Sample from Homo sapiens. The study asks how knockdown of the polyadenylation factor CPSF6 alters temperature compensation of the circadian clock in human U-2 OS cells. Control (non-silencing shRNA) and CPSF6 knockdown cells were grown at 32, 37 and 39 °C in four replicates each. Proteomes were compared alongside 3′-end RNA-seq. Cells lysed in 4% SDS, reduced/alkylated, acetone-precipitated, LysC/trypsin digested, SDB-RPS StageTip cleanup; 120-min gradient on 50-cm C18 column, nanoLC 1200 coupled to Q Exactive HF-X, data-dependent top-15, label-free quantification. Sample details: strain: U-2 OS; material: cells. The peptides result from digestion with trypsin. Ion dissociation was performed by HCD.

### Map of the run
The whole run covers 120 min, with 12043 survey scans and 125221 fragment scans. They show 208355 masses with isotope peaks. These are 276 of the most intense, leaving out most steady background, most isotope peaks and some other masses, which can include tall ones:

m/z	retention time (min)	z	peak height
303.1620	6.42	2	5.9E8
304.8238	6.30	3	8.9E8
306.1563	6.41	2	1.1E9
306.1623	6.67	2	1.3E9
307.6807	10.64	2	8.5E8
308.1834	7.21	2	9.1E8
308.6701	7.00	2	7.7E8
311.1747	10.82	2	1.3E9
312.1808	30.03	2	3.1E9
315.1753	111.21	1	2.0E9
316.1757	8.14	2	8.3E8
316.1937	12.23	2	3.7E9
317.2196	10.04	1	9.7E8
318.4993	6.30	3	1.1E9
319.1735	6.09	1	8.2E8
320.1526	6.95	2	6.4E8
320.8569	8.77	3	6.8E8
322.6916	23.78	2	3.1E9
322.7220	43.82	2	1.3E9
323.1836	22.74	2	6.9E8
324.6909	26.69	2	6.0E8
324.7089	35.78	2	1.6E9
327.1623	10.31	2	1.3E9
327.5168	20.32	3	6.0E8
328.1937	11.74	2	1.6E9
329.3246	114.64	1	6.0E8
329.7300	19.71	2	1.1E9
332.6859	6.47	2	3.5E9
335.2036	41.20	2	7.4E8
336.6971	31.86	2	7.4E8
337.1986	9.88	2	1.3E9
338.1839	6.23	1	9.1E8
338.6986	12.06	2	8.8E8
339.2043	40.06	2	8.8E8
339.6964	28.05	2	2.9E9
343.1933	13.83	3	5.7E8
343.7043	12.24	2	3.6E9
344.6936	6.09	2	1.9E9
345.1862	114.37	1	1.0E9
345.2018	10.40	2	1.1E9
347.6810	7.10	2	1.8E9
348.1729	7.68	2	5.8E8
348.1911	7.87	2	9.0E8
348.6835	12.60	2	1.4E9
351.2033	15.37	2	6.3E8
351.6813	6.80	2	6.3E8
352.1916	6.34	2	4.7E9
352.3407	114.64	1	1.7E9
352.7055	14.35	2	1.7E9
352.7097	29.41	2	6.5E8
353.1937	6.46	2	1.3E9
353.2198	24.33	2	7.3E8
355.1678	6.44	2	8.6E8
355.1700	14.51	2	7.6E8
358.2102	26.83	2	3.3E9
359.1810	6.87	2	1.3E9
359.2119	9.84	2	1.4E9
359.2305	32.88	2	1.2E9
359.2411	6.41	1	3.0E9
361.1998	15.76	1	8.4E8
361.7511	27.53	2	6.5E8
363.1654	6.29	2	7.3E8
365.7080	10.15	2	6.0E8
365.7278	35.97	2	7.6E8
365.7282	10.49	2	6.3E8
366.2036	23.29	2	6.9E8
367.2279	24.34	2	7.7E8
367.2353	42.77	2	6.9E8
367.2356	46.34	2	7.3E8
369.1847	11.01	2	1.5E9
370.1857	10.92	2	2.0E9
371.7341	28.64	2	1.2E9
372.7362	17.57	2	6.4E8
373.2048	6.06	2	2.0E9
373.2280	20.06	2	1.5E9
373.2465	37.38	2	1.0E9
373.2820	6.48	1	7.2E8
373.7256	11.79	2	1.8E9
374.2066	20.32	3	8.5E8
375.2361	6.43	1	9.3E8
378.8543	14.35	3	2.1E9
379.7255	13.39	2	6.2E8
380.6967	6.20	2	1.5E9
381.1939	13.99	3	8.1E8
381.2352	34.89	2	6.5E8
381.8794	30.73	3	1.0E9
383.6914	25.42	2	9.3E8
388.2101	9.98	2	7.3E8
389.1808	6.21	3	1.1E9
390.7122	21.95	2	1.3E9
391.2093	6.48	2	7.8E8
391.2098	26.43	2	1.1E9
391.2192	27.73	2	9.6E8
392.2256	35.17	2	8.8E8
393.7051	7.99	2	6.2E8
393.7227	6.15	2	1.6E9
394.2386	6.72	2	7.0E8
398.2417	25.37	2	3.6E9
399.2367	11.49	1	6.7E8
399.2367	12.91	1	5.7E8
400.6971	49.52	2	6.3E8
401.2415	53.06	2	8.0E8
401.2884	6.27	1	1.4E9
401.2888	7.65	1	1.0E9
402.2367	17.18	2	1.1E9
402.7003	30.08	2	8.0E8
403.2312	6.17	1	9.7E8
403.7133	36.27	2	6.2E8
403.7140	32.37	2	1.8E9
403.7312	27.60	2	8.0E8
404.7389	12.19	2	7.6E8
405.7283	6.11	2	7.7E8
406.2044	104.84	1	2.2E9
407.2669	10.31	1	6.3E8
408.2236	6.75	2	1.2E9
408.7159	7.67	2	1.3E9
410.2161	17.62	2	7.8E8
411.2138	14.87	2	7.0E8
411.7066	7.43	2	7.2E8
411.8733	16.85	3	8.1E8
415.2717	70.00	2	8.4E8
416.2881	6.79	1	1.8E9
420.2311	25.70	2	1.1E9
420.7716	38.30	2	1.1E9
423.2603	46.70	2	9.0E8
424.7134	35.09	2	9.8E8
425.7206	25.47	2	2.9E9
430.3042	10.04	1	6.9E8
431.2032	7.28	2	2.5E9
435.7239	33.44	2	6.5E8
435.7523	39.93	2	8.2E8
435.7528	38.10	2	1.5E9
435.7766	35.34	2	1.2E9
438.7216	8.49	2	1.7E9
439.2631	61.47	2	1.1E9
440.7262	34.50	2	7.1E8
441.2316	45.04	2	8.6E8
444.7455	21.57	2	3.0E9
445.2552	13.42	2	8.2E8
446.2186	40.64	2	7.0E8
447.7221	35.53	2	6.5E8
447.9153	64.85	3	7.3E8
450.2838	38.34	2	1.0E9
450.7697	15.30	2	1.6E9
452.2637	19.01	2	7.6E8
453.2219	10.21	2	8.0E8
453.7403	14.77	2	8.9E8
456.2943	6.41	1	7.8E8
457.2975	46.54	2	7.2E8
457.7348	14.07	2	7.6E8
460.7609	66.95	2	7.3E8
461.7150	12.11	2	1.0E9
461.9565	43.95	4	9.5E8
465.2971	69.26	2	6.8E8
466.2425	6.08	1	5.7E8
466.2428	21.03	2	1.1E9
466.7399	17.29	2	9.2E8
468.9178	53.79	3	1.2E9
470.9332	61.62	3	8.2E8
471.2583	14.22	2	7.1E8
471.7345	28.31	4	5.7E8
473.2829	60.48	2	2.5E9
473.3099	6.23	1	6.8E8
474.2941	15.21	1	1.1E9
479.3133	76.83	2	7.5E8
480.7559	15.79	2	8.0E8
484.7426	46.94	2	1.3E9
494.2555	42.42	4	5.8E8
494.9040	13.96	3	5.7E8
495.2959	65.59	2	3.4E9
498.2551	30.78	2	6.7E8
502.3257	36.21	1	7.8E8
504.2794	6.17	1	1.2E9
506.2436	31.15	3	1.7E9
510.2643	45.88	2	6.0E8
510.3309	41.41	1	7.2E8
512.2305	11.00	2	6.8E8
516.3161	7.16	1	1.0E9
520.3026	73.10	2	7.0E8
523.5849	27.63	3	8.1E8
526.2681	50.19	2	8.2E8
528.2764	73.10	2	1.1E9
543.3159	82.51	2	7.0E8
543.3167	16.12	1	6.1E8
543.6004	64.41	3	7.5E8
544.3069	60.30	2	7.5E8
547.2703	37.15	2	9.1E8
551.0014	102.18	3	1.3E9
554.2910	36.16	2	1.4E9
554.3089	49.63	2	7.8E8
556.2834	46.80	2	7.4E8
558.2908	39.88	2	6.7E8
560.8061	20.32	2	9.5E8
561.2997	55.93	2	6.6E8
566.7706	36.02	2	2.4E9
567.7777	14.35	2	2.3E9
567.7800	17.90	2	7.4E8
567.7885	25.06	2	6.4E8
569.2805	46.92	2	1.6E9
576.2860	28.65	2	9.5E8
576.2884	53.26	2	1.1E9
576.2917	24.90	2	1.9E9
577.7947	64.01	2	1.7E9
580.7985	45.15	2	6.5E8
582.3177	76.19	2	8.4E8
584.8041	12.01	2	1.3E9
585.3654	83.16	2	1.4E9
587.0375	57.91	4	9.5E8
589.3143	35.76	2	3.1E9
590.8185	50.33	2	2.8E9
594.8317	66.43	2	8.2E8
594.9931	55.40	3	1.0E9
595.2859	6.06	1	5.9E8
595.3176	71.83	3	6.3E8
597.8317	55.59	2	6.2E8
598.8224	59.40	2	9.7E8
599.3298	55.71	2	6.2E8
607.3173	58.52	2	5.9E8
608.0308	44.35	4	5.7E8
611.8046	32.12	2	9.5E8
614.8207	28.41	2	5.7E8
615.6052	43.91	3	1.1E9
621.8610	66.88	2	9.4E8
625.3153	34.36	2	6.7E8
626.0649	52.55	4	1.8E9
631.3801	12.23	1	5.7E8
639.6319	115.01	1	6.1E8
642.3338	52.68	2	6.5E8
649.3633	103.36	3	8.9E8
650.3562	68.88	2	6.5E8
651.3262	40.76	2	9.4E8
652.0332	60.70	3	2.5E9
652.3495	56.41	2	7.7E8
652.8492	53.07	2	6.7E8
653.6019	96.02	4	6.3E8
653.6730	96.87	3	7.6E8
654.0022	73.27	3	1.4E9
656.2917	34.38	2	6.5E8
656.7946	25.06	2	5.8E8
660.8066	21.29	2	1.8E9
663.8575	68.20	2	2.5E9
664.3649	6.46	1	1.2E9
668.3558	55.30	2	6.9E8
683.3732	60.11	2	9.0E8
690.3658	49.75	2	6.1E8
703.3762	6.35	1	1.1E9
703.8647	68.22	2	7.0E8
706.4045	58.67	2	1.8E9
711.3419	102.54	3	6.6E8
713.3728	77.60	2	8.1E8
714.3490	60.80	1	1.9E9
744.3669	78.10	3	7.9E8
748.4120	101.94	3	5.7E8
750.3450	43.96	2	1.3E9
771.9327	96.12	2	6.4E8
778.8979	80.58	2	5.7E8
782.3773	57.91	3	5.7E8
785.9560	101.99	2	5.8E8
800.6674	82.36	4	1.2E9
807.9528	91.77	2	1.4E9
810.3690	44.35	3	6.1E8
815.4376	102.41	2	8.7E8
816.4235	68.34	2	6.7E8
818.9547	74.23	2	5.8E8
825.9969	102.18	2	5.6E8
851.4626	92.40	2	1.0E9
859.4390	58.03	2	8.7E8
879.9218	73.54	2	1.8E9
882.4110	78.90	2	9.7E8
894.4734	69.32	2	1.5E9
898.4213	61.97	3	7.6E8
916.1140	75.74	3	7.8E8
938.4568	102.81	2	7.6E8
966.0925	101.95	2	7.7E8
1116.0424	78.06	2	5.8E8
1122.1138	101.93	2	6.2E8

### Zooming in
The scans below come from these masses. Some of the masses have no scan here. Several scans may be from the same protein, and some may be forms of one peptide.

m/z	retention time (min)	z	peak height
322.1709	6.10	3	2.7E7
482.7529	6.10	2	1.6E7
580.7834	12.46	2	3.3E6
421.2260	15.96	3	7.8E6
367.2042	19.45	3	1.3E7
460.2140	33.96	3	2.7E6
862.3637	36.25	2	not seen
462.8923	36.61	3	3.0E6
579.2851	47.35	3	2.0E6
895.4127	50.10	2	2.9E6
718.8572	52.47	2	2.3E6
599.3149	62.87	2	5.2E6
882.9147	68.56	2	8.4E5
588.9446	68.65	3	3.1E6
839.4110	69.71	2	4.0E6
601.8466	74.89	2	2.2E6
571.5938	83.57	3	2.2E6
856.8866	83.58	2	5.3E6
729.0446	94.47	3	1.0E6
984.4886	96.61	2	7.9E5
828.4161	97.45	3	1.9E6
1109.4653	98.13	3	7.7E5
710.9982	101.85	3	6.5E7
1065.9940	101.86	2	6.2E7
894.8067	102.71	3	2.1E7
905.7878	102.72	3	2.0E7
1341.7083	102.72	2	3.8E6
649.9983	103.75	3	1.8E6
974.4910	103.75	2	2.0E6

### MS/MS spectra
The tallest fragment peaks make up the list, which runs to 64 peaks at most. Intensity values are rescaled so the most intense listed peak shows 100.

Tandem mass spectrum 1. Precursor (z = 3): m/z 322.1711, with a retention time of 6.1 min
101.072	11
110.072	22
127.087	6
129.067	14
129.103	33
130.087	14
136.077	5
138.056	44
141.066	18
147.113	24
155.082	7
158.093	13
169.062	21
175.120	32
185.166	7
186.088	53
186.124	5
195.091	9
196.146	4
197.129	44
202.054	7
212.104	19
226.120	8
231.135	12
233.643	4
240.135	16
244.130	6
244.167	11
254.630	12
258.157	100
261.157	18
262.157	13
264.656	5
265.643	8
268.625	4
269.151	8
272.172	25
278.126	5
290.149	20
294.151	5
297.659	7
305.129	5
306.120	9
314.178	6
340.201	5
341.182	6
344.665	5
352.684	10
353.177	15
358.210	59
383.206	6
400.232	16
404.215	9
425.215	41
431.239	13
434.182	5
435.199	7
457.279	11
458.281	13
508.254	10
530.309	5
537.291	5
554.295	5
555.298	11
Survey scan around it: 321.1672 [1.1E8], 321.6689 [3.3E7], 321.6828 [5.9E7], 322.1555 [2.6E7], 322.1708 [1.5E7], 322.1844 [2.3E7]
Possible peptides:
- EIQGHQPR | 99%
From: Spectrin beta chain, non-erythrocytic 1 (SPTBN1, Q01082)
Explained peaks:
- Q immonium, 101.07
- H immonium, 110.07
- y1-NH3, 158.09
- y1, 175.12
- y4^2+, 269.15
- y2, 272.17
- y5^2+, 297.66
- y3-NH3, 383.21
- y3, 400.23
- y4, 537.29

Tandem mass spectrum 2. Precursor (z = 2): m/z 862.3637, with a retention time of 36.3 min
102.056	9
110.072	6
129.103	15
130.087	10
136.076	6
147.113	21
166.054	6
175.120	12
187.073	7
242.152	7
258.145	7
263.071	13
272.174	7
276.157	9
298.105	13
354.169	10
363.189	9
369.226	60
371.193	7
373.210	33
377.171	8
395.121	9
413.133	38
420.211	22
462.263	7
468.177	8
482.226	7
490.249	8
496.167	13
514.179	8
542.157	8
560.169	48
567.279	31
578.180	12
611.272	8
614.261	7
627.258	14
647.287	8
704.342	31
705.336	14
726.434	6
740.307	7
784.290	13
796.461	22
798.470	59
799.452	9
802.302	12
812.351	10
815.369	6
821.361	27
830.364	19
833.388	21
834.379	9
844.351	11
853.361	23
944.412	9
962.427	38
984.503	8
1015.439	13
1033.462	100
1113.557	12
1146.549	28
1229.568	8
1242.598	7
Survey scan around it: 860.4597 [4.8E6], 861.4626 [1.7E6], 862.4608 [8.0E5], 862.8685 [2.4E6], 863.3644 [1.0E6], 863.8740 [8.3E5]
Possible peptides:
- EGEDM(ox)IAEEHFGSEK | 99%
From: Spectrin beta chain, non-erythrocytic 1 (SPTBN1, Q01082)
Explained peaks:
- a1, 102.06
- H immonium, 110.07
- y1-H2O, 129.10
- y1-NH3, 130.09
- y1, 147.11
- b2, 187.07
- y2-H2O, 258.15
- int. DM(ox), 263.07
- y2, 276.16
- b3-H2O, 298.11
- y3, 363.19
- b4-H2O, 413.13
- y4, 420.21
- b5-CH4SO, 514.18
- b5-H2O, 560.17
- y5, 567.28
- b5, 578.18
- y6, 704.34
- y7-H2O, 815.37
- precursor-CH4SO^2+, 830.36
- y7, 833.39
- precursor-H2O^2+, 853.36
- y8-H2O, 944.41
- y8, 962.43
- y9, 1033.46
- y10, 1146.55

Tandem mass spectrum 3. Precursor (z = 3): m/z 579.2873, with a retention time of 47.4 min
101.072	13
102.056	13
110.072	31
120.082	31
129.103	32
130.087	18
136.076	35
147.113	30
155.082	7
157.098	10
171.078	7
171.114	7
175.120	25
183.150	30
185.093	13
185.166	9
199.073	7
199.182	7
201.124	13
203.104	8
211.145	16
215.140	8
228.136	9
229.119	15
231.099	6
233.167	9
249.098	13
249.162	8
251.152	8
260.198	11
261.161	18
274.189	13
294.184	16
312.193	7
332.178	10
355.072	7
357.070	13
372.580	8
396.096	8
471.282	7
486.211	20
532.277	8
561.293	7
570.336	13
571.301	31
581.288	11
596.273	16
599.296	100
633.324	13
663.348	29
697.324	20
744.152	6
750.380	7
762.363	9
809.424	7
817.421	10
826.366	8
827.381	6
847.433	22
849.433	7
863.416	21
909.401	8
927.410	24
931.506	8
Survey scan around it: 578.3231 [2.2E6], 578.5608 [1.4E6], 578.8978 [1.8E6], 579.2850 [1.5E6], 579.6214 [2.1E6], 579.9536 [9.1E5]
Possible peptides:
- HGFSGIPITETGTM(ox)GSK | 90%
From: Inosine-5'-monophosphate dehydrogenase 1 (IMPDH1, P20839)
Explained peaks:
- E immonium, 102.06
- H immonium, 110.07
- F immonium, 120.08
- y1-H2O, 129.10
- y1-NH3, 130.09
- y1, 147.11
- int. PIT-H2O, 294.18
- int. PIT, 312.19
- b5, 486.21
- y6-CH4SO, 532.28
- a6, 571.30
- b6-H2O, 581.29
- y6, 596.27
- b6, 599.30
- y7-CH4SO, 633.32
- y7, 697.32
- y8-CH4SO, 762.36
- b8, 809.42
- y8, 826.37
- y9-CH4SO, 863.42
- y9-H2O, 909.40
- y9, 927.41

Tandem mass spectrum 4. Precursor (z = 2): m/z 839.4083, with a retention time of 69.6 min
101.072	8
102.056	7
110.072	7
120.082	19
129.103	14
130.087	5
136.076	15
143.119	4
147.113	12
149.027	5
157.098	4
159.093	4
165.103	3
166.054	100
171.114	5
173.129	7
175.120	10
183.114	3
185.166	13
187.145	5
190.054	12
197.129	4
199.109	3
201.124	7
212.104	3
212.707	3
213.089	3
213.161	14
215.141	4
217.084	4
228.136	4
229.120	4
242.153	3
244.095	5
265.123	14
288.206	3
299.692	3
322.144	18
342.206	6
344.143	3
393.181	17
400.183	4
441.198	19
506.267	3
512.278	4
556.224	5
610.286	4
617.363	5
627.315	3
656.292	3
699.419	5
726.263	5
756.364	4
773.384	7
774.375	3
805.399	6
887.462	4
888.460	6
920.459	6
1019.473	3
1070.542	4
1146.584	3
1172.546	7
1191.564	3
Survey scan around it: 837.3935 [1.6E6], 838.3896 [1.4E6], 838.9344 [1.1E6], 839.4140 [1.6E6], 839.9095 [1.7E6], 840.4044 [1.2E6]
Possible peptides:
- VIESTQDLGNDLAGVM(ox) | 90%
From: Spectrin beta chain, non-erythrocytic 1 (SPTBN1, Q01082)
Explained peaks:
- Q immonium, 101.07
- E immonium, 102.06
- y1, 166.05
- a2, 185.17
- y2-CH4SO, 201.12
- b2, 213.16
- int. AGV, 228.14
- int. LAG, 242.15
- y2, 265.12
- y3, 322.14
- b3, 342.21
- y4, 393.18
- int. DLGN, 400.18
- y5, 506.27
- b5-H2O, 512.28
- b11, 1172.55

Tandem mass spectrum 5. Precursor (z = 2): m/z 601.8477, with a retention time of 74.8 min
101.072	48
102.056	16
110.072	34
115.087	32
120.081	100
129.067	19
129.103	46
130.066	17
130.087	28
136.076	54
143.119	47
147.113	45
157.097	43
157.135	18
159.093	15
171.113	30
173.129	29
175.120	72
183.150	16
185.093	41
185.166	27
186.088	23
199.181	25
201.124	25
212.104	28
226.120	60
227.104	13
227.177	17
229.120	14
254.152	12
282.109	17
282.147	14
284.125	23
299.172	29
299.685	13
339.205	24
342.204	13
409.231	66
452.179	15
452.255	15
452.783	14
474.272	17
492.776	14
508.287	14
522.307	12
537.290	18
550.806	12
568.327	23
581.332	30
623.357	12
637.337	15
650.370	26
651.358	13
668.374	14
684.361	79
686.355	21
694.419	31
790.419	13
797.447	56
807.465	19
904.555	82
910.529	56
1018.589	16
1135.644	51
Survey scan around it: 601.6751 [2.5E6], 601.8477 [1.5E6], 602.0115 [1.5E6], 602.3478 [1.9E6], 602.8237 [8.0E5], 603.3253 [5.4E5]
Possible peptides:
- SPNPLLTFSVK | 99%
From: Pleckstrin homology-like domain family B member 2 (PHLDB2, Q86SQ0)
Explained peaks:
- F immonium, 120.08
- y1-H2O, 129.10
- y1-NH3, 130.09
- y1, 147.11
- a2, 157.10
- b2, 185.09
- b3-NH3, 282.11
- y8^2+, 452.78
- y5, 581.33
- y6, 694.42
- y8, 904.56
- y9, 1018.59

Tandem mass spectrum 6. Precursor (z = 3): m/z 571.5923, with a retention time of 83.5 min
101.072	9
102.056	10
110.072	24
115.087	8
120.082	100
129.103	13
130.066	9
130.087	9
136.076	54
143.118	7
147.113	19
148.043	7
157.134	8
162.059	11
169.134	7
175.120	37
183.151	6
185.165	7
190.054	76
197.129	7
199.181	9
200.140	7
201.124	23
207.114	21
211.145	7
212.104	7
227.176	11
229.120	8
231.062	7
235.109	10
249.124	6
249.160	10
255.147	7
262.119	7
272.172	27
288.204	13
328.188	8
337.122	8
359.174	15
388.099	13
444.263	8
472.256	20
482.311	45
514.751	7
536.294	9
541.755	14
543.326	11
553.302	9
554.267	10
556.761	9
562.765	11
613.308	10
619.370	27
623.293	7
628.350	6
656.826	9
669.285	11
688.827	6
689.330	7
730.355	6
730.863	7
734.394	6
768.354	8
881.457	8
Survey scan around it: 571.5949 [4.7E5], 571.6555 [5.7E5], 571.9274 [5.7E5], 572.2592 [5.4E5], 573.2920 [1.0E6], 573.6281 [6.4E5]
Possible peptides:
- (ac)-M(ox)FSFNM(ox)FDHPIPR | 99%
From: Ubiquitin recognition factor in ER-associated degradation protein 1 (UFD1, Q92890)
Explained peaks:
- H immonium, 110.07
- F immonium, 120.08
- a1, 162.06
- y1, 175.12
- int. PI-CO, 183.15
- b1, 190.05
- int. FS-CO, 207.11
- int. PI, 211.15
- int. FS, 235.11
- y2-NH3, 255.15
- int. FN, 262.12
- y2, 272.17
- b2, 337.12
- y4, 482.31
- y8^2+, 514.75
- y9-H2O^2+, 562.77
- y5, 619.37
- y11-CH4SO^2+, 656.83
- y11^2+, 688.83
- y11^2+ isotope, 689.33
- y6, 734.39
- y7, 881.46

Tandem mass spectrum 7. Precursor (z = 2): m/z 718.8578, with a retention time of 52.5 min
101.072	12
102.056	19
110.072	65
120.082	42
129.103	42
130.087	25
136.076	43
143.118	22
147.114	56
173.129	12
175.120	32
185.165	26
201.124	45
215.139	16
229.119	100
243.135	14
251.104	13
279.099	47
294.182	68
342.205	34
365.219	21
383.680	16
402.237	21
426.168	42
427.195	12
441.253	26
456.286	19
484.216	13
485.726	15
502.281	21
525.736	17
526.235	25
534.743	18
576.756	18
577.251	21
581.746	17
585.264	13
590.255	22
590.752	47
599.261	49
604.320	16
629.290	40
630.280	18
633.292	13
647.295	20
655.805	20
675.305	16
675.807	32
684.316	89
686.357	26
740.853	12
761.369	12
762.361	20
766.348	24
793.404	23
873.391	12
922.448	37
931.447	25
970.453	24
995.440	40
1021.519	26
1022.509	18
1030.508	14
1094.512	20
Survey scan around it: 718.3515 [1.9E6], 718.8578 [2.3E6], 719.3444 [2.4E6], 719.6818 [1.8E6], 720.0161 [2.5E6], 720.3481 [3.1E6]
Possible peptides:
- VEIVSM(ox)LQEDEK selected as M+1 | 80%
From: Serine/threonine-protein phosphatase 4 regulatory subunit 3B (PPP4R3B, Q5MIZ7), if the peptide is right
Explained peaks:
- Q immonium, 101.07
- E immonium, 102.06
- y1-H2O, 129.10
- y1-NH3, 130.09
- y1, 147.11
- a2, 201.12
- b2, 229.12
- b3, 342.21
- y5-H2O, 630.28
- precursor-CH4SO^2+, 686.36
- y6, 761.37
- y8-CH4SO, 931.45
- y8, 995.44
- y9-CH4SO, 1030.51
- y9, 1094.51

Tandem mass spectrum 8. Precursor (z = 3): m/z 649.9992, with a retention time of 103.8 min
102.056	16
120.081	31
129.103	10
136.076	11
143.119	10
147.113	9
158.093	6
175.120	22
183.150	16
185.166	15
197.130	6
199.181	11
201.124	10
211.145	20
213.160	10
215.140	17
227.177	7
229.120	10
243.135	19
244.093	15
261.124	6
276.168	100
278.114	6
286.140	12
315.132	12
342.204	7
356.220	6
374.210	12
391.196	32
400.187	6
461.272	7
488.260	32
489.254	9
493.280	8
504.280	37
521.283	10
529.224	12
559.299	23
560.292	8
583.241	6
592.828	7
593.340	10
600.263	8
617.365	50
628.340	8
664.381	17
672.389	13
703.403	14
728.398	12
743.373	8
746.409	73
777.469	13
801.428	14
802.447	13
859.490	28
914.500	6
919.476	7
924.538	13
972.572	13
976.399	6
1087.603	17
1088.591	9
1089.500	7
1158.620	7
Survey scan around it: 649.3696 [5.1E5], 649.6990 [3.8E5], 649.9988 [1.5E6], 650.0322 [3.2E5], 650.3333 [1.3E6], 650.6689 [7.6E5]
Possible peptides:
- DGLNEAW(kyn)ADLLELIDTR | 85%
From: Spectrin beta chain, non-erythrocytic 1 (SPTBN1, Q01082)
Explained peaks:
- E immonium, 102.06
- y1-NH3, 158.09
- y1, 175.12
- int. LL-CO, 199.18
- int. DL-CO, 201.12
- int. LE-CO, 215.14
- int. LL, 227.18
- int. DL, 229.12
- int. LE, 243.14
- int. NE, 244.09
- y2, 276.17
- b3, 286.14
- int. NEA, 315.13
- int. DLL, 342.20
- int. LLE, 356.22
- y3, 391.20
- b4, 400.19
- y4, 504.28
- b5, 529.22
- b6-NH3, 583.24
- b6, 600.26
- y5, 617.37
- y6-H2O, 728.40
- y6, 746.41
- y7, 859.49
- y8, 972.57
- b9, 976.40
- y9, 1087.60
- b10, 1089.50

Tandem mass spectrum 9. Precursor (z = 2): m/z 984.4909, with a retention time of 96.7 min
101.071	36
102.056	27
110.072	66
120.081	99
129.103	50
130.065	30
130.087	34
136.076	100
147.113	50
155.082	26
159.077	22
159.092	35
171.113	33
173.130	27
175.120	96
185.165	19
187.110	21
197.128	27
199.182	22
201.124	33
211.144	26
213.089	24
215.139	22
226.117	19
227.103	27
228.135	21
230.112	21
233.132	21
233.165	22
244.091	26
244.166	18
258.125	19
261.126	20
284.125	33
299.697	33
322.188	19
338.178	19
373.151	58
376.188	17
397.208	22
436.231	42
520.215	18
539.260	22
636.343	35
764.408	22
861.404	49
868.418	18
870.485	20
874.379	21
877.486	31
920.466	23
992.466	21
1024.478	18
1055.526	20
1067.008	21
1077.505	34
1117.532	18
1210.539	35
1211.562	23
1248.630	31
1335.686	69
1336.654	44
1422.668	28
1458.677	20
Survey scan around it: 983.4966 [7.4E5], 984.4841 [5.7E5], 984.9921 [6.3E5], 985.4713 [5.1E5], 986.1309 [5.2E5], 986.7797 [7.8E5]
Possible peptides:
- AWDFLSENQLQTVNFR | 99%
From: Centromere protein N (CENPN, Q96H22)
Explained peaks:
- Q immonium, 101.07
- E immonium, 102.06
- F immonium, 120.08
- W immonium, 159.09
- y1, 175.12
- b2, 258.13
- y2, 322.19
- b3, 373.15
- int. DFL, 376.19
- y3, 436.23
- b4, 520.22
- y5, 636.34
- y6, 764.41
- y7, 877.49
- y10, 1248.63
- y11, 1335.69

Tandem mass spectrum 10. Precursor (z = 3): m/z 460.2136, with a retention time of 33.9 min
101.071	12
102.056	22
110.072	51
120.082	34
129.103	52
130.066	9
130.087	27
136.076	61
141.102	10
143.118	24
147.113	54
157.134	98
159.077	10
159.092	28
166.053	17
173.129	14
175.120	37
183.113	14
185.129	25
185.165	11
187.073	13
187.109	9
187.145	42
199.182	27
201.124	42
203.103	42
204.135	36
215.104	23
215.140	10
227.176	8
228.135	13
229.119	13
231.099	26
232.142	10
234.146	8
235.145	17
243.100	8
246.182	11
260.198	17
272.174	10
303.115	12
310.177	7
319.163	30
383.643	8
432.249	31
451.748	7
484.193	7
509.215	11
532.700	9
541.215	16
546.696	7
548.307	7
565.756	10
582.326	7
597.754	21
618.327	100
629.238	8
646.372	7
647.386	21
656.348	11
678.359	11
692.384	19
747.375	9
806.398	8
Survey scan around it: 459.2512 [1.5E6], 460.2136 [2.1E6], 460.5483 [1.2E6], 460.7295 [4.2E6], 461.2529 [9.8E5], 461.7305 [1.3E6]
Possible peptides:
- ALLNNSHYYHM(ox) | 80%
From: Dihydrolipoyl dehydrogenase, mitochondrial (DLD, P09622), if the peptide is right
Explained peaks:
- y1-CH4SO, 102.06
- H immonium, 110.07
- Y immonium, 136.08
- a2, 157.13
- y1, 166.05
- b2, 185.13
- y2, 303.12
- y7^2+, 484.19
- y8-CH4SO^2+, 509.22
- y8-NH3^2+, 532.70
- y8^2+, 541.22
- y9-CH4SO^2+, 565.76
- y9^2+, 597.75
- y4, 629.24

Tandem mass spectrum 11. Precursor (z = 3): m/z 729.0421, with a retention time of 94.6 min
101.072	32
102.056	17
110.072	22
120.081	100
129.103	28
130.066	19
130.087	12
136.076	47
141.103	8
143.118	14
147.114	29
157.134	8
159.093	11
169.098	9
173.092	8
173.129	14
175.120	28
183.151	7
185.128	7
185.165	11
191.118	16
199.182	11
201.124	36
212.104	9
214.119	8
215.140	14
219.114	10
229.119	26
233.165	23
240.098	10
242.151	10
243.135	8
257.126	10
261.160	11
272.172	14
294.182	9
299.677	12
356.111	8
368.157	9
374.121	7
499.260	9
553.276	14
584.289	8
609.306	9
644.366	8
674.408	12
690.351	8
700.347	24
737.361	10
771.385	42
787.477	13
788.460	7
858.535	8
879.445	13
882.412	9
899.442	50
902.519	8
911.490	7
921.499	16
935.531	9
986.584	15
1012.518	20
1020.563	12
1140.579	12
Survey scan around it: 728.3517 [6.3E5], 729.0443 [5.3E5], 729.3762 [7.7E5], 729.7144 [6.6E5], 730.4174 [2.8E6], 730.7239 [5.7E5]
Possible peptides:
- FAN(deam)SLVGVQQQLQAFNTYR | 90%
From: Spectrin beta chain, non-erythrocytic 1 (SPTBN1, Q01082)
Explained peaks:
- Q immonium, 101.07
- F immonium, 120.08
- Y immonium, 136.08
- y1, 175.12
- a2, 191.12
- b2, 219.11
- y4, 553.28
- b7, 690.35
- y5, 700.35
- y6, 771.39
- y7-NH3, 882.41
- y7, 899.44
- y8, 1012.52
- y9, 1140.58

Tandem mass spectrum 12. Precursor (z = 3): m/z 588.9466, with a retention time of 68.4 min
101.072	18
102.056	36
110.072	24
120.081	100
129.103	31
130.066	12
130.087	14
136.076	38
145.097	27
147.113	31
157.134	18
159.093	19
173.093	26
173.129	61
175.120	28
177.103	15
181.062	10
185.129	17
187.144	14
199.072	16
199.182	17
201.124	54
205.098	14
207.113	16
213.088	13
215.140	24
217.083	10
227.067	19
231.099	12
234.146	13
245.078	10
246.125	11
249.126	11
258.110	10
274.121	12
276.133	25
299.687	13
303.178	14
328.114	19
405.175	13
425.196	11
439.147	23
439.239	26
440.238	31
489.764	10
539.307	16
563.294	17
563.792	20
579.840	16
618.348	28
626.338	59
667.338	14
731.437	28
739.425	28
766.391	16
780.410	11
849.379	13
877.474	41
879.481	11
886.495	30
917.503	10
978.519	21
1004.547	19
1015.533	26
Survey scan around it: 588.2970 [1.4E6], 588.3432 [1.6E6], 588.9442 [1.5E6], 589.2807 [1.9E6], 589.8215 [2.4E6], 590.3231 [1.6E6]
Possible peptides:
- EDTEFQEFLSVHQR | 99%
From: Probable RNA-binding protein 19 (RBM19, Q9Y4C8)
Explained peaks:
- Q immonium, 101.07
- a1, 102.06
- H immonium, 110.07
- F immonium, 120.08
- y1, 175.12
- a2, 217.08
- b2-H2O, 227.07
- b2, 245.08
- y2, 303.18
- b3-H2O, 328.11
- int. EFQ, 405.18
- y3, 440.24
- y4, 539.31
- y9-H2O^2+, 563.29
- y9-NH3^2+, 563.79
- y5, 626.34
- y6, 739.43
- y7, 886.50
- y8, 1015.53

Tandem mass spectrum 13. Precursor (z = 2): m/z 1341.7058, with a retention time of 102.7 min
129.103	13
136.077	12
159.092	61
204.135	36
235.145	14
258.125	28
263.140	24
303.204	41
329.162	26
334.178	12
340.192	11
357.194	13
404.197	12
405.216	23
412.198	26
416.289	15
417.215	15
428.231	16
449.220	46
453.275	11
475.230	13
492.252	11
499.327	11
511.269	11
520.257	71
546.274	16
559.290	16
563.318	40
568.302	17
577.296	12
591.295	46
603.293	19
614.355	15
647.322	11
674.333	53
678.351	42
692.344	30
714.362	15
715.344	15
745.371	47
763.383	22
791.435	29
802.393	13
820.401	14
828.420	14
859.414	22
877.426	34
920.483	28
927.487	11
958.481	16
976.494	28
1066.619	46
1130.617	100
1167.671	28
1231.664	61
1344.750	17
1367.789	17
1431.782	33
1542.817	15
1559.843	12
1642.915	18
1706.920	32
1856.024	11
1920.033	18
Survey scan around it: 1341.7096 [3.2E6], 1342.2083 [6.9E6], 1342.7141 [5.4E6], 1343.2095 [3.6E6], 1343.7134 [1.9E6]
Possible peptides:
- YVWAATAGGVFQSITPIEIDM(ox)IVGK | 99%
From: Isoform IIb of Profilin-2 (PFN2, P35080-2) (or a close relative)
Explained peaks:
- y1-H2O, 129.10
- Y immonium, 136.08
- W immonium, 159.09
- y2, 204.14
- a2, 235.15
- int. WA, 258.13
- b2, 263.14
- y3, 303.20
- int. WAA, 329.16
- int. VWA, 357.19
- y4, 416.29
- int. VWAA, 428.23
- b3, 449.22
- int. PIEI, 453.28
- y5-CH4SO, 499.33
- b4, 520.26
- int. PIEID, 568.30
- b5, 591.30
- y6-CH4SO, 614.36
- b6-H2O, 674.33
- y6, 678.35
- b6, 692.34
- b7-H2O, 745.37
- b7, 763.38
- y7, 791.44
- b8-H2O, 802.39
- b8, 820.40
- b9-H2O, 859.41
- b9, 877.43
- y8, 920.48
- b10-H2O, 958.48
- b10, 976.49
- y10-CH4SO, 1066.62
- y10, 1130.62
- y11-CH4SO, 1167.67
- y11, 1231.66
- y12, 1344.75
- y13-CH4SO, 1367.79
- y13, 1431.78
- y14-NH3, 1542.82
- y14, 1559.84
- y15-CH4SO, 1642.92
- y15, 1706.92
- y18-CH4SO, 1856.02
- y18, 1920.03

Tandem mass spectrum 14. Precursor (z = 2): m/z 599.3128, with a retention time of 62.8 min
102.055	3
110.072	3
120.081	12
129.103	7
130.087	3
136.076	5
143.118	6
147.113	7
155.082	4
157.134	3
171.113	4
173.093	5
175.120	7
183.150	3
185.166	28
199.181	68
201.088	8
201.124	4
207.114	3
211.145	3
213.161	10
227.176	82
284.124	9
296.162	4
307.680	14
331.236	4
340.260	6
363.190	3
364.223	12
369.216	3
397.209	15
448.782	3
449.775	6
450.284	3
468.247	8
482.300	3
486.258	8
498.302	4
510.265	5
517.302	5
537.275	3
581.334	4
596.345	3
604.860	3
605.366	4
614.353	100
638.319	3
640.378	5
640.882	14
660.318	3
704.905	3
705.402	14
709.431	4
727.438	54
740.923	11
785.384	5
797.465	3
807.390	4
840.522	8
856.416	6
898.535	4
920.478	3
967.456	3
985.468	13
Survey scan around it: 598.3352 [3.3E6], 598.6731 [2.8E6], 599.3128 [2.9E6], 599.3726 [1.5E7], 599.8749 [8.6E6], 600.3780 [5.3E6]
Possible peptides:
- LVQ(deam)AFQFTDK | 90%
From: Peroxiredoxin-1 (PRDX1, Q06830)
Explained peaks:
- F immonium, 120.08
- y1-H2O, 129.10
- y1-NH3, 130.09
- y1, 147.11
- a2, 185.17
- b2, 213.16
- y3, 363.19
- y4, 510.27
- y5, 638.32
- y6, 785.38
- y7, 856.42
- y8-H2O, 967.46
- y8, 985.47

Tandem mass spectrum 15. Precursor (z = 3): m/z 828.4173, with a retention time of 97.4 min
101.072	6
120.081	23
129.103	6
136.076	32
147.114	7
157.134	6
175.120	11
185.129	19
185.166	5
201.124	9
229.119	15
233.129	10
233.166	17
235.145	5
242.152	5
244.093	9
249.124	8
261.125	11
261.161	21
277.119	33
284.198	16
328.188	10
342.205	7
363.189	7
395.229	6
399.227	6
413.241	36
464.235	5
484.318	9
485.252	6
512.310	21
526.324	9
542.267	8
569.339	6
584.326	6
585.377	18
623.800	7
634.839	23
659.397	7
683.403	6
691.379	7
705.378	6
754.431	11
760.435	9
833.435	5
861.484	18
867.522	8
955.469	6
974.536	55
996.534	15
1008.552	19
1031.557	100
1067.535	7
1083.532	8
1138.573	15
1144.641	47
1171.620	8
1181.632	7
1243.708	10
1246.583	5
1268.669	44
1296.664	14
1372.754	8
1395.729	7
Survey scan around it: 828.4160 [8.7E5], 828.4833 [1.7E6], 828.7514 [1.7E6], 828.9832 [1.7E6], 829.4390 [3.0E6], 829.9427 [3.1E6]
Possible peptides:
- DQYLGHLQQYVAAYQQLTSEK | 90%
From: Golgin subfamily A member 2 (GOLGA2, Q08379)
Explained peaks:
- Q immonium, 101.07
- y1-H2O, 129.10
- Y immonium, 136.08
- y1, 147.11
- b2, 244.09
- y3, 363.19
- y4, 464.24
- b9^2+, 542.27
- b10^2+, 623.80
- y6, 705.38
- y7, 833.44
- b8, 955.47
- y9, 1067.54
- b9, 1083.53
- y10, 1138.57
- b10, 1246.58

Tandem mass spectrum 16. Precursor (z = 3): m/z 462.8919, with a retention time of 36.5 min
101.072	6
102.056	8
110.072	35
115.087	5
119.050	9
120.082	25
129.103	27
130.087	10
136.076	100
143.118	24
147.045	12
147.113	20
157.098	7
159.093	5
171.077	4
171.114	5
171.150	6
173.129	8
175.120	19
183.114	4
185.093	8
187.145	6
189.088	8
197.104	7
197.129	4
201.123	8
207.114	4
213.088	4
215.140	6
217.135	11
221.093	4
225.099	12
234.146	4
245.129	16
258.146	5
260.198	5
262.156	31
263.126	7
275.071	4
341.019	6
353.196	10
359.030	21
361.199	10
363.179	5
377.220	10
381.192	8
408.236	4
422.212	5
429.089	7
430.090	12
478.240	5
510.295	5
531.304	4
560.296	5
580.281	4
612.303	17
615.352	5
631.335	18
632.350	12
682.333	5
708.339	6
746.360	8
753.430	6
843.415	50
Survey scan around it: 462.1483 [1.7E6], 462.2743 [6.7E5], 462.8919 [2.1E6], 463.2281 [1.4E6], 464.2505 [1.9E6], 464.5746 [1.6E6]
Possible peptides:
- YGVSHPDAGAAWR | 99%
From: Alpha-N-acetylglucosaminidase (NAGLU, P54802)
Explained peaks:
- H immonium, 110.07
- Y immonium, 136.08
- W immonium, 159.09
- y1, 175.12
- b2, 221.09
- y2, 361.20
- int. GVSH, 381.19
- y8^2+, 422.21
- y5, 560.30
- y12^2+, 612.30
- y6, 631.34
- y7, 746.36
- y8, 843.42

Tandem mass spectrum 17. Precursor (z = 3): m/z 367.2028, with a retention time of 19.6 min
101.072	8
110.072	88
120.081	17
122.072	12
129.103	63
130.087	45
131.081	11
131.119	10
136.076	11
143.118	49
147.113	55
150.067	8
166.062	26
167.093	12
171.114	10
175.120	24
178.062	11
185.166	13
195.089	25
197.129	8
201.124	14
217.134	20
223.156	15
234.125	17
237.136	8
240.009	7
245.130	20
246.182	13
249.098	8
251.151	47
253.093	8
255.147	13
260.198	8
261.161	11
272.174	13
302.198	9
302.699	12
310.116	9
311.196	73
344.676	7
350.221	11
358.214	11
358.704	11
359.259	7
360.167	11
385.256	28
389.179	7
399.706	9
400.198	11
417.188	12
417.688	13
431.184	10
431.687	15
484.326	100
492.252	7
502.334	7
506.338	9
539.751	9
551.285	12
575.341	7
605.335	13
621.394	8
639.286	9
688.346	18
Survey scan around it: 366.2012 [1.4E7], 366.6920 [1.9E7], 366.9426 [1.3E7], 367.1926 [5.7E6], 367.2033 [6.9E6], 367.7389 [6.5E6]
Possible peptides:
- AVIQHFQEK | 99%
From: Amyloid-beta precursor protein (APP, P05067)
Explained peaks:
- Q immonium, 101.07
- H immonium, 110.07
- F immonium, 120.08
- y1-H2O, 129.10
- y1-NH3, 130.09
- a2, 143.12
- y1, 147.11
- b2, 171.11
- y5^2+, 344.68
- y4, 551.29
- y5, 688.35

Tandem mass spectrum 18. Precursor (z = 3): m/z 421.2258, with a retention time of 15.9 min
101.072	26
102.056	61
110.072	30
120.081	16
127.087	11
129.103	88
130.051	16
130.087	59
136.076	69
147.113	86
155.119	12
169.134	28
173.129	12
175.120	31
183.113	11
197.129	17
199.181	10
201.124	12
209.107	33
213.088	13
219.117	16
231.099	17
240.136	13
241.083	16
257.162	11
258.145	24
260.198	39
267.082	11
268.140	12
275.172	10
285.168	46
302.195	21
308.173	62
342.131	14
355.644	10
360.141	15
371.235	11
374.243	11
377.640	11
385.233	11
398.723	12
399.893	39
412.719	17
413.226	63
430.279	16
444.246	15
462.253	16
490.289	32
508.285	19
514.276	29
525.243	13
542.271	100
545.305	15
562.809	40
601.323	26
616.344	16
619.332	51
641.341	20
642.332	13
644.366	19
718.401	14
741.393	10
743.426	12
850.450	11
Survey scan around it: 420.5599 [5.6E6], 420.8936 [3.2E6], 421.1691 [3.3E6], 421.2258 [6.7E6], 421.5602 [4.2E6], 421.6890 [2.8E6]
Possible peptides:
- M(ox)VDREQLVQK | 90%
From: 14-3-3 protein gamma (YWHAG, P61981)
Explained peaks:
- Q immonium, 101.07
- E immonium, 102.06
- y1-H2O, 129.10
- y1-NH3, 130.09
- y1, 147.11
- b2-CH4SO, 183.11
- a2, 219.12
- y2-H2O, 257.16
- y2-NH3, 258.15
- y2, 275.17
- y3, 374.24
- precursor-CH4SO^3+, 399.89
- y8^2+, 508.29

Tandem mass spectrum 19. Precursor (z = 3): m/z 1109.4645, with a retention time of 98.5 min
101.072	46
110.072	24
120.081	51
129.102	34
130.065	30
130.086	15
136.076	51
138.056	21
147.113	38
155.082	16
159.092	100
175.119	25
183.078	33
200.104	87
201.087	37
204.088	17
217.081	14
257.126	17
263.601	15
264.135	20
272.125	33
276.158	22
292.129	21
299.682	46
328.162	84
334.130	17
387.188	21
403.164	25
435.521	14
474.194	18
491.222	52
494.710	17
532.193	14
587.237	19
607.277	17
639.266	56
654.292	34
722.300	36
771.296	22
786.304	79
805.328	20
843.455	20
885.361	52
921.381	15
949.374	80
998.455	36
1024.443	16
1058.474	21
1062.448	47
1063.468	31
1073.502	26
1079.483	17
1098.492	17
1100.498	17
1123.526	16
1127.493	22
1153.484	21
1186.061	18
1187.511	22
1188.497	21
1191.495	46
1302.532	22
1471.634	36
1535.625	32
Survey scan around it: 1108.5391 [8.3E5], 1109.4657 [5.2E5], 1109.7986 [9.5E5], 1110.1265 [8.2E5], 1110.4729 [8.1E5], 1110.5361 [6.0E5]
Possible peptides:
- AQQYYFDAAEAEAWM(ox)SEQELYMM(diox)SEEK | 45%
- AQQYYFDAAEAEAWM(ox)SEQELYM(diox)MSEEK | 40%
Too few site-determining ions to place the modification firmly.
From: Spectrin beta chain, non-erythrocytic 1 (SPTBN1, Q01082)
Explained peaks for the leading candidate:
- Q immonium, 101.07
- F immonium, 120.08
- y1-H2O, 129.10
- y1-NH3, 130.09
- Y immonium, 136.08
- y1, 147.11
- W immonium, 159.09
- b2-NH3, 183.08
- b2, 200.10
- int. AE, 201.09
- int. SE, 217.08
- int. QQ, 257.13
- int. QY-CO, 264.14
- int. AAE, 272.13
- y2, 276.16
- int. QY, 292.13
- b3, 328.16
- y3-H2O, 387.19
- b4-NH3, 474.19
- b4, 491.22
- y9-H2O^2+, 587.24
- b5, 654.29
- y6, 786.30
- y7, 949.37
- b9, 1058.47
- y8, 1062.45
- b10, 1187.51
- y9, 1191.50
- y10-NH3, 1302.53
- y12, 1535.63

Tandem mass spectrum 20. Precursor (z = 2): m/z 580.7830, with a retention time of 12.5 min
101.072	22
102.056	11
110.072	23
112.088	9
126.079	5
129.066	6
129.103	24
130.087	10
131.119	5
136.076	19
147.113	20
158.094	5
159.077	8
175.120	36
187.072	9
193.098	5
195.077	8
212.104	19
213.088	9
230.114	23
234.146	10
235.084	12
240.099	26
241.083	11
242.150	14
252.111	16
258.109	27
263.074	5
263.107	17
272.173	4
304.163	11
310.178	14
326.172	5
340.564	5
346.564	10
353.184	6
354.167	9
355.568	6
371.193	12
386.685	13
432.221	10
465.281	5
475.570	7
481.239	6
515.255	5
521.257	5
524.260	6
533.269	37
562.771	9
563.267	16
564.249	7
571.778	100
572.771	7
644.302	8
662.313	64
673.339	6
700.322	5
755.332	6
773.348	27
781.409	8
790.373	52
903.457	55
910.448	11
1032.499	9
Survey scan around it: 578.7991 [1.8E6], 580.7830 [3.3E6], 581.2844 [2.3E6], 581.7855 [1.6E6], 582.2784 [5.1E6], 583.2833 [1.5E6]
Possible peptides:
- QELQETQER | 99%
From: Golgin subfamily A member 2 (GOLGA2, Q08379)
Explained peaks:
- a1, 101.07
- E immonium, 102.06
- R-NH3 immonium, 112.09
- y1-NH3, 158.09
- y1, 175.12
- a2, 230.11
- b2-H2O, 240.10
- b2-NH3, 241.08
- int. LQ, 242.15
- b2, 258.11
- y2, 304.16
- b3-H2O, 353.18
- b3-NH3, 354.17
- b3, 371.19
- y6-H2O^2+, 386.69
- y3, 432.22
- b4-H2O, 481.24
- y4-H2O, 515.26
- y4, 533.27
- precursor-H2O^2+, 571.78
- y5-H2O, 644.30
- y5, 662.31
- y6-NH3, 773.35
- y6, 790.37
- y7, 903.46
- y8, 1032.50

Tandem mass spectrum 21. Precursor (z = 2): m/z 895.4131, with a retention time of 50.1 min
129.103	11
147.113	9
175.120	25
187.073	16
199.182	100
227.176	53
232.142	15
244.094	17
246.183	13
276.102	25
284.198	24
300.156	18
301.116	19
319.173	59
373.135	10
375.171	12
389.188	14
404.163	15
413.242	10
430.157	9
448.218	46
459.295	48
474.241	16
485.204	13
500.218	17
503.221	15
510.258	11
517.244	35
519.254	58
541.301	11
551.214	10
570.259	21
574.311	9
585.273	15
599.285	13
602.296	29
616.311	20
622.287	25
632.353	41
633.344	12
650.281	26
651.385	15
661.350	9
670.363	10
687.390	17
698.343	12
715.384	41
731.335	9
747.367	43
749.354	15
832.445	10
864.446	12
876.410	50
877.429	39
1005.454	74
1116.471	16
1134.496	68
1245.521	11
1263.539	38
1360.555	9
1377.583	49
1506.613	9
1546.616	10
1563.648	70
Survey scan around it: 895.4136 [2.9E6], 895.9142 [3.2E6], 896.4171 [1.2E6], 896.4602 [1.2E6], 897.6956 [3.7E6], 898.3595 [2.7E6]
Possible peptides:
- ILGENEEEEDLAESGR | 99%
From: Probable RNA-binding protein 19 (RBM19, Q9Y4C8)
Explained peaks:
- y1, 175.12
- int. GE, 187.07
- a2, 199.18
- b2, 227.18
- y2, 232.14
- int. EN, 244.09
- b3, 284.20
- int. LGE, 300.16
- int. GEN, 301.12
- y3, 319.17
- int. ENE, 373.14
- b4, 413.24
- int. GENE, 430.16
- y4, 448.22
- b5-NH3, 510.26
- y5, 519.25
- y7, 747.37
- y8, 876.41
- y9, 1005.45
- y10, 1134.50
- y11-H2O, 1245.52
- y11, 1263.54
- y12-NH3, 1360.56
- y12, 1377.58
- y13, 1506.61
- y14-NH3, 1546.62
- y14, 1563.65

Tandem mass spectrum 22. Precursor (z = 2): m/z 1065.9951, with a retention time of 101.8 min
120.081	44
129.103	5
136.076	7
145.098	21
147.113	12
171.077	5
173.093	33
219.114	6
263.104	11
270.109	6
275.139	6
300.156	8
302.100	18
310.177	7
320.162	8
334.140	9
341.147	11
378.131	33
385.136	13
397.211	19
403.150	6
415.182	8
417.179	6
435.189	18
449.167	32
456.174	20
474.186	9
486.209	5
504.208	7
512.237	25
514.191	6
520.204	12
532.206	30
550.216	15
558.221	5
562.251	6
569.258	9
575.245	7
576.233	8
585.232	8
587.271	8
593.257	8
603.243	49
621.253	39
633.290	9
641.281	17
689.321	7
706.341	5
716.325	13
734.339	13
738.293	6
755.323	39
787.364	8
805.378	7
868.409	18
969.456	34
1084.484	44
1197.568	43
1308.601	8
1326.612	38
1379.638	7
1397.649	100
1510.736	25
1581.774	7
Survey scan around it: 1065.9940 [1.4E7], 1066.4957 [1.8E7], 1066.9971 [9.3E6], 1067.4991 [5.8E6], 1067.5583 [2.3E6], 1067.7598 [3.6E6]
Possible peptides:
- TAFDDAIAELDTLNEDSYK | 99%
From: 14-3-3 protein gamma (YWHAG, P61981)
Explained peaks:
- F immonium, 120.08
- y1-H2O, 129.10
- Y immonium, 136.08
- a2, 145.10
- y1, 147.11
- b2, 173.09
- int. AF, 219.11
- int. FD, 263.10
- int. DAI, 300.16
- int. DDA, 302.10
- y2, 310.18
- b3, 320.16
- int. AFD, 334.14
- int. FDD, 378.13
- y3, 397.21
- int. DDAI, 415.18
- b4-H2O, 417.18
- b4, 435.19
- int. AFDD, 449.17
- y4, 512.24
- b5-H2O, 532.21
- b5, 550.22
- a6, 593.26
- b6-H2O, 603.24
- b6, 621.25
- y5, 641.28
- a7, 706.34
- b7-H2O, 716.33
- b7, 734.34
- y6-NH3, 738.29
- y6, 755.32
- b8-H2O, 787.36
- b8, 805.38
- y7, 868.41
- y8, 969.46
- y9, 1084.48
- y10, 1197.57
- y11-H2O, 1308.60
- y11, 1326.61
- y12-H2O, 1379.64
- y12, 1397.65
- y13, 1510.74
- y14, 1581.77

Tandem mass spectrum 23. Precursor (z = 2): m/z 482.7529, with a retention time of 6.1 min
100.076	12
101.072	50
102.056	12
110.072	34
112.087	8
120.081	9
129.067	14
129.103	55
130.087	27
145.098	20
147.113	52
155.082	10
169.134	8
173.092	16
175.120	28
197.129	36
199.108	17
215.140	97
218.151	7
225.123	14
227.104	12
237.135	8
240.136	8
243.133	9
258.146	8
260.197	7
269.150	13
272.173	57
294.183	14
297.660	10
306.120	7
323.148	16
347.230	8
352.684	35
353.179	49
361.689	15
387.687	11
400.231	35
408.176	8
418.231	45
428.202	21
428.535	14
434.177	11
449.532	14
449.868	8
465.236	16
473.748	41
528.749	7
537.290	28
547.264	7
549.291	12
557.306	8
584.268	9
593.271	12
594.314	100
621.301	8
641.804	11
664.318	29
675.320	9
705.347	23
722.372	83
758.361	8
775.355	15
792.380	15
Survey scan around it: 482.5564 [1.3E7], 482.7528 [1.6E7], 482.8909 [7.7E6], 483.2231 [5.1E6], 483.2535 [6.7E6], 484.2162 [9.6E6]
The same neutral mass as scan 1, in a different charge state and at about the same time. Shared peaks include scan 1's y1, y2, y3, y4, y4^2+ and y5^2+.
Possible peptides:
- EIQGHQPR | 99%
From: Spectrin beta chain, non-erythrocytic 1 (SPTBN1, Q01082)
Explained peaks:
- Q immonium, 101.07
- a1, 102.06
- H immonium, 110.07
- R-NH3 immonium, 112.09
- y1, 175.12
- a2, 215.14
- b2-H2O, 225.12
- b2, 243.13
- y4^2+, 269.15
- y2, 272.17
- y5^2+, 297.66
- int. QGH, 323.15
- b3-H2O, 353.18
- y6^2+, 361.69
- y3, 400.23
- y7^2+, 418.23
- precursor-H2O^2+, 473.75
- y4, 537.29
- b5-H2O, 547.26
- y5, 594.31
- b6-H2O, 675.32
- y6-NH3, 705.35
- y6, 722.37

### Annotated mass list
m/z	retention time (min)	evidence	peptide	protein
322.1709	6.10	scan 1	EIQGHQPR	SPTBN1
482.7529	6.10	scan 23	EIQGHQPR	SPTBN1
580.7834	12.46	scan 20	QELQETQER	GOLGA2
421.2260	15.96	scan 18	M(ox)VDREQLVQK	YWHAG
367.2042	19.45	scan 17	AVIQHFQEK	APP
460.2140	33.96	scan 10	ALLNNSHYYHM(ox) (uncertain)	DLD, if the peptide is right
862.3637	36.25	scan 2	EGEDM(ox)IAEEHFGSEK	SPTBN1
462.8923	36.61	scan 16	YGVSHPDAGAAWR	NAGLU
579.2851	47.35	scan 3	HGFSGIPITETGTM(ox)GSK	IMPDH1
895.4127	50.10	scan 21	ILGENEEEEDLAESGR	RBM19
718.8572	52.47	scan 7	VEIVSM(ox)LQEDEK selected as M+1 (uncertain)	PPP4R3B, if the peptide is right
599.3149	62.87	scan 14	LVQ(deam)AFQFTDK	PRDX1
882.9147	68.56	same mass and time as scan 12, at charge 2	EDTEFQEFLSVHQR	RBM19
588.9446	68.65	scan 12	EDTEFQEFLSVHQR	RBM19
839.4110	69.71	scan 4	VIESTQDLGNDLAGVM(ox)	SPTBN1
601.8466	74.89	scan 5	SPNPLLTFSVK	PHLDB2
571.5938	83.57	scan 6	(ac)-M(ox)FSFNM(ox)FDHPIPR	UFD1
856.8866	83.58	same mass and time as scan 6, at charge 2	(ac)-M(ox)FSFNM(ox)FDHPIPR	UFD1
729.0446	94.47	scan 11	FAN(deam)SLVGVQQQLQAFNTYR	SPTBN1
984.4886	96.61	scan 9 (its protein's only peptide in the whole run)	AWDFLSENQLQTVNFR	CENPN (rests on one peptide)
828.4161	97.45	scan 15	DQYLGHLQQYVAAYQQLTSEK	GOLGA2
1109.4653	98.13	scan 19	AQQYYFDAAEAEAWM(ox)SEQELYMM(diox)SEEK (site uncertain)	SPTBN1
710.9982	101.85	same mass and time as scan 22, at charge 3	TAFDDAIAELDTLNEDSYK	YWHAG
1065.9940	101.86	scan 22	TAFDDAIAELDTLNEDSYK	YWHAG
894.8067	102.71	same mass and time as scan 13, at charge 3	YVWAATAGGVFQSITPIEIDM(ox)IVGK	PFN2 (or a close relative)
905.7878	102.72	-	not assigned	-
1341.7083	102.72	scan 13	YVWAATAGGVFQSITPIEIDM(ox)IVGK	PFN2 (or a close relative)
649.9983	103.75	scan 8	DGLNEAW(kyn)ADLLELIDTR	SPTBN1
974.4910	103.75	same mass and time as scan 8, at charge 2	DGLNEAW(kyn)ADLLELIDTR	SPTBN1

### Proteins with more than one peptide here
- Scans 1, 2, 4, 8, 11, 19 and 23: 6 peptides of Spectrin beta chain, non-erythrocytic 1 (SPTBN1, Q01082). These scans cover residues 330-348, 700-714, 977-992, 1533-1540, 1594-1620 and 1781-1797 of its 2364 residues.
- Scans 12 and 21: 2 peptides of Probable RNA-binding protein 19 (RBM19, Q9Y4C8). These scans cover residues 129-142 and 388-403 of its 960 residues.
- Scans 15 and 20: 2 peptides of Golgin subfamily A member 2 (GOLGA2, Q08379). These scans cover residues 613-633 and 666-674 of its 1002 residues.
- Scans 18 and 22: 2 peptides of 14-3-3 protein gamma (YWHAG, P61981). These scans cover residues 1-10 and 199-217 of its 247 residues.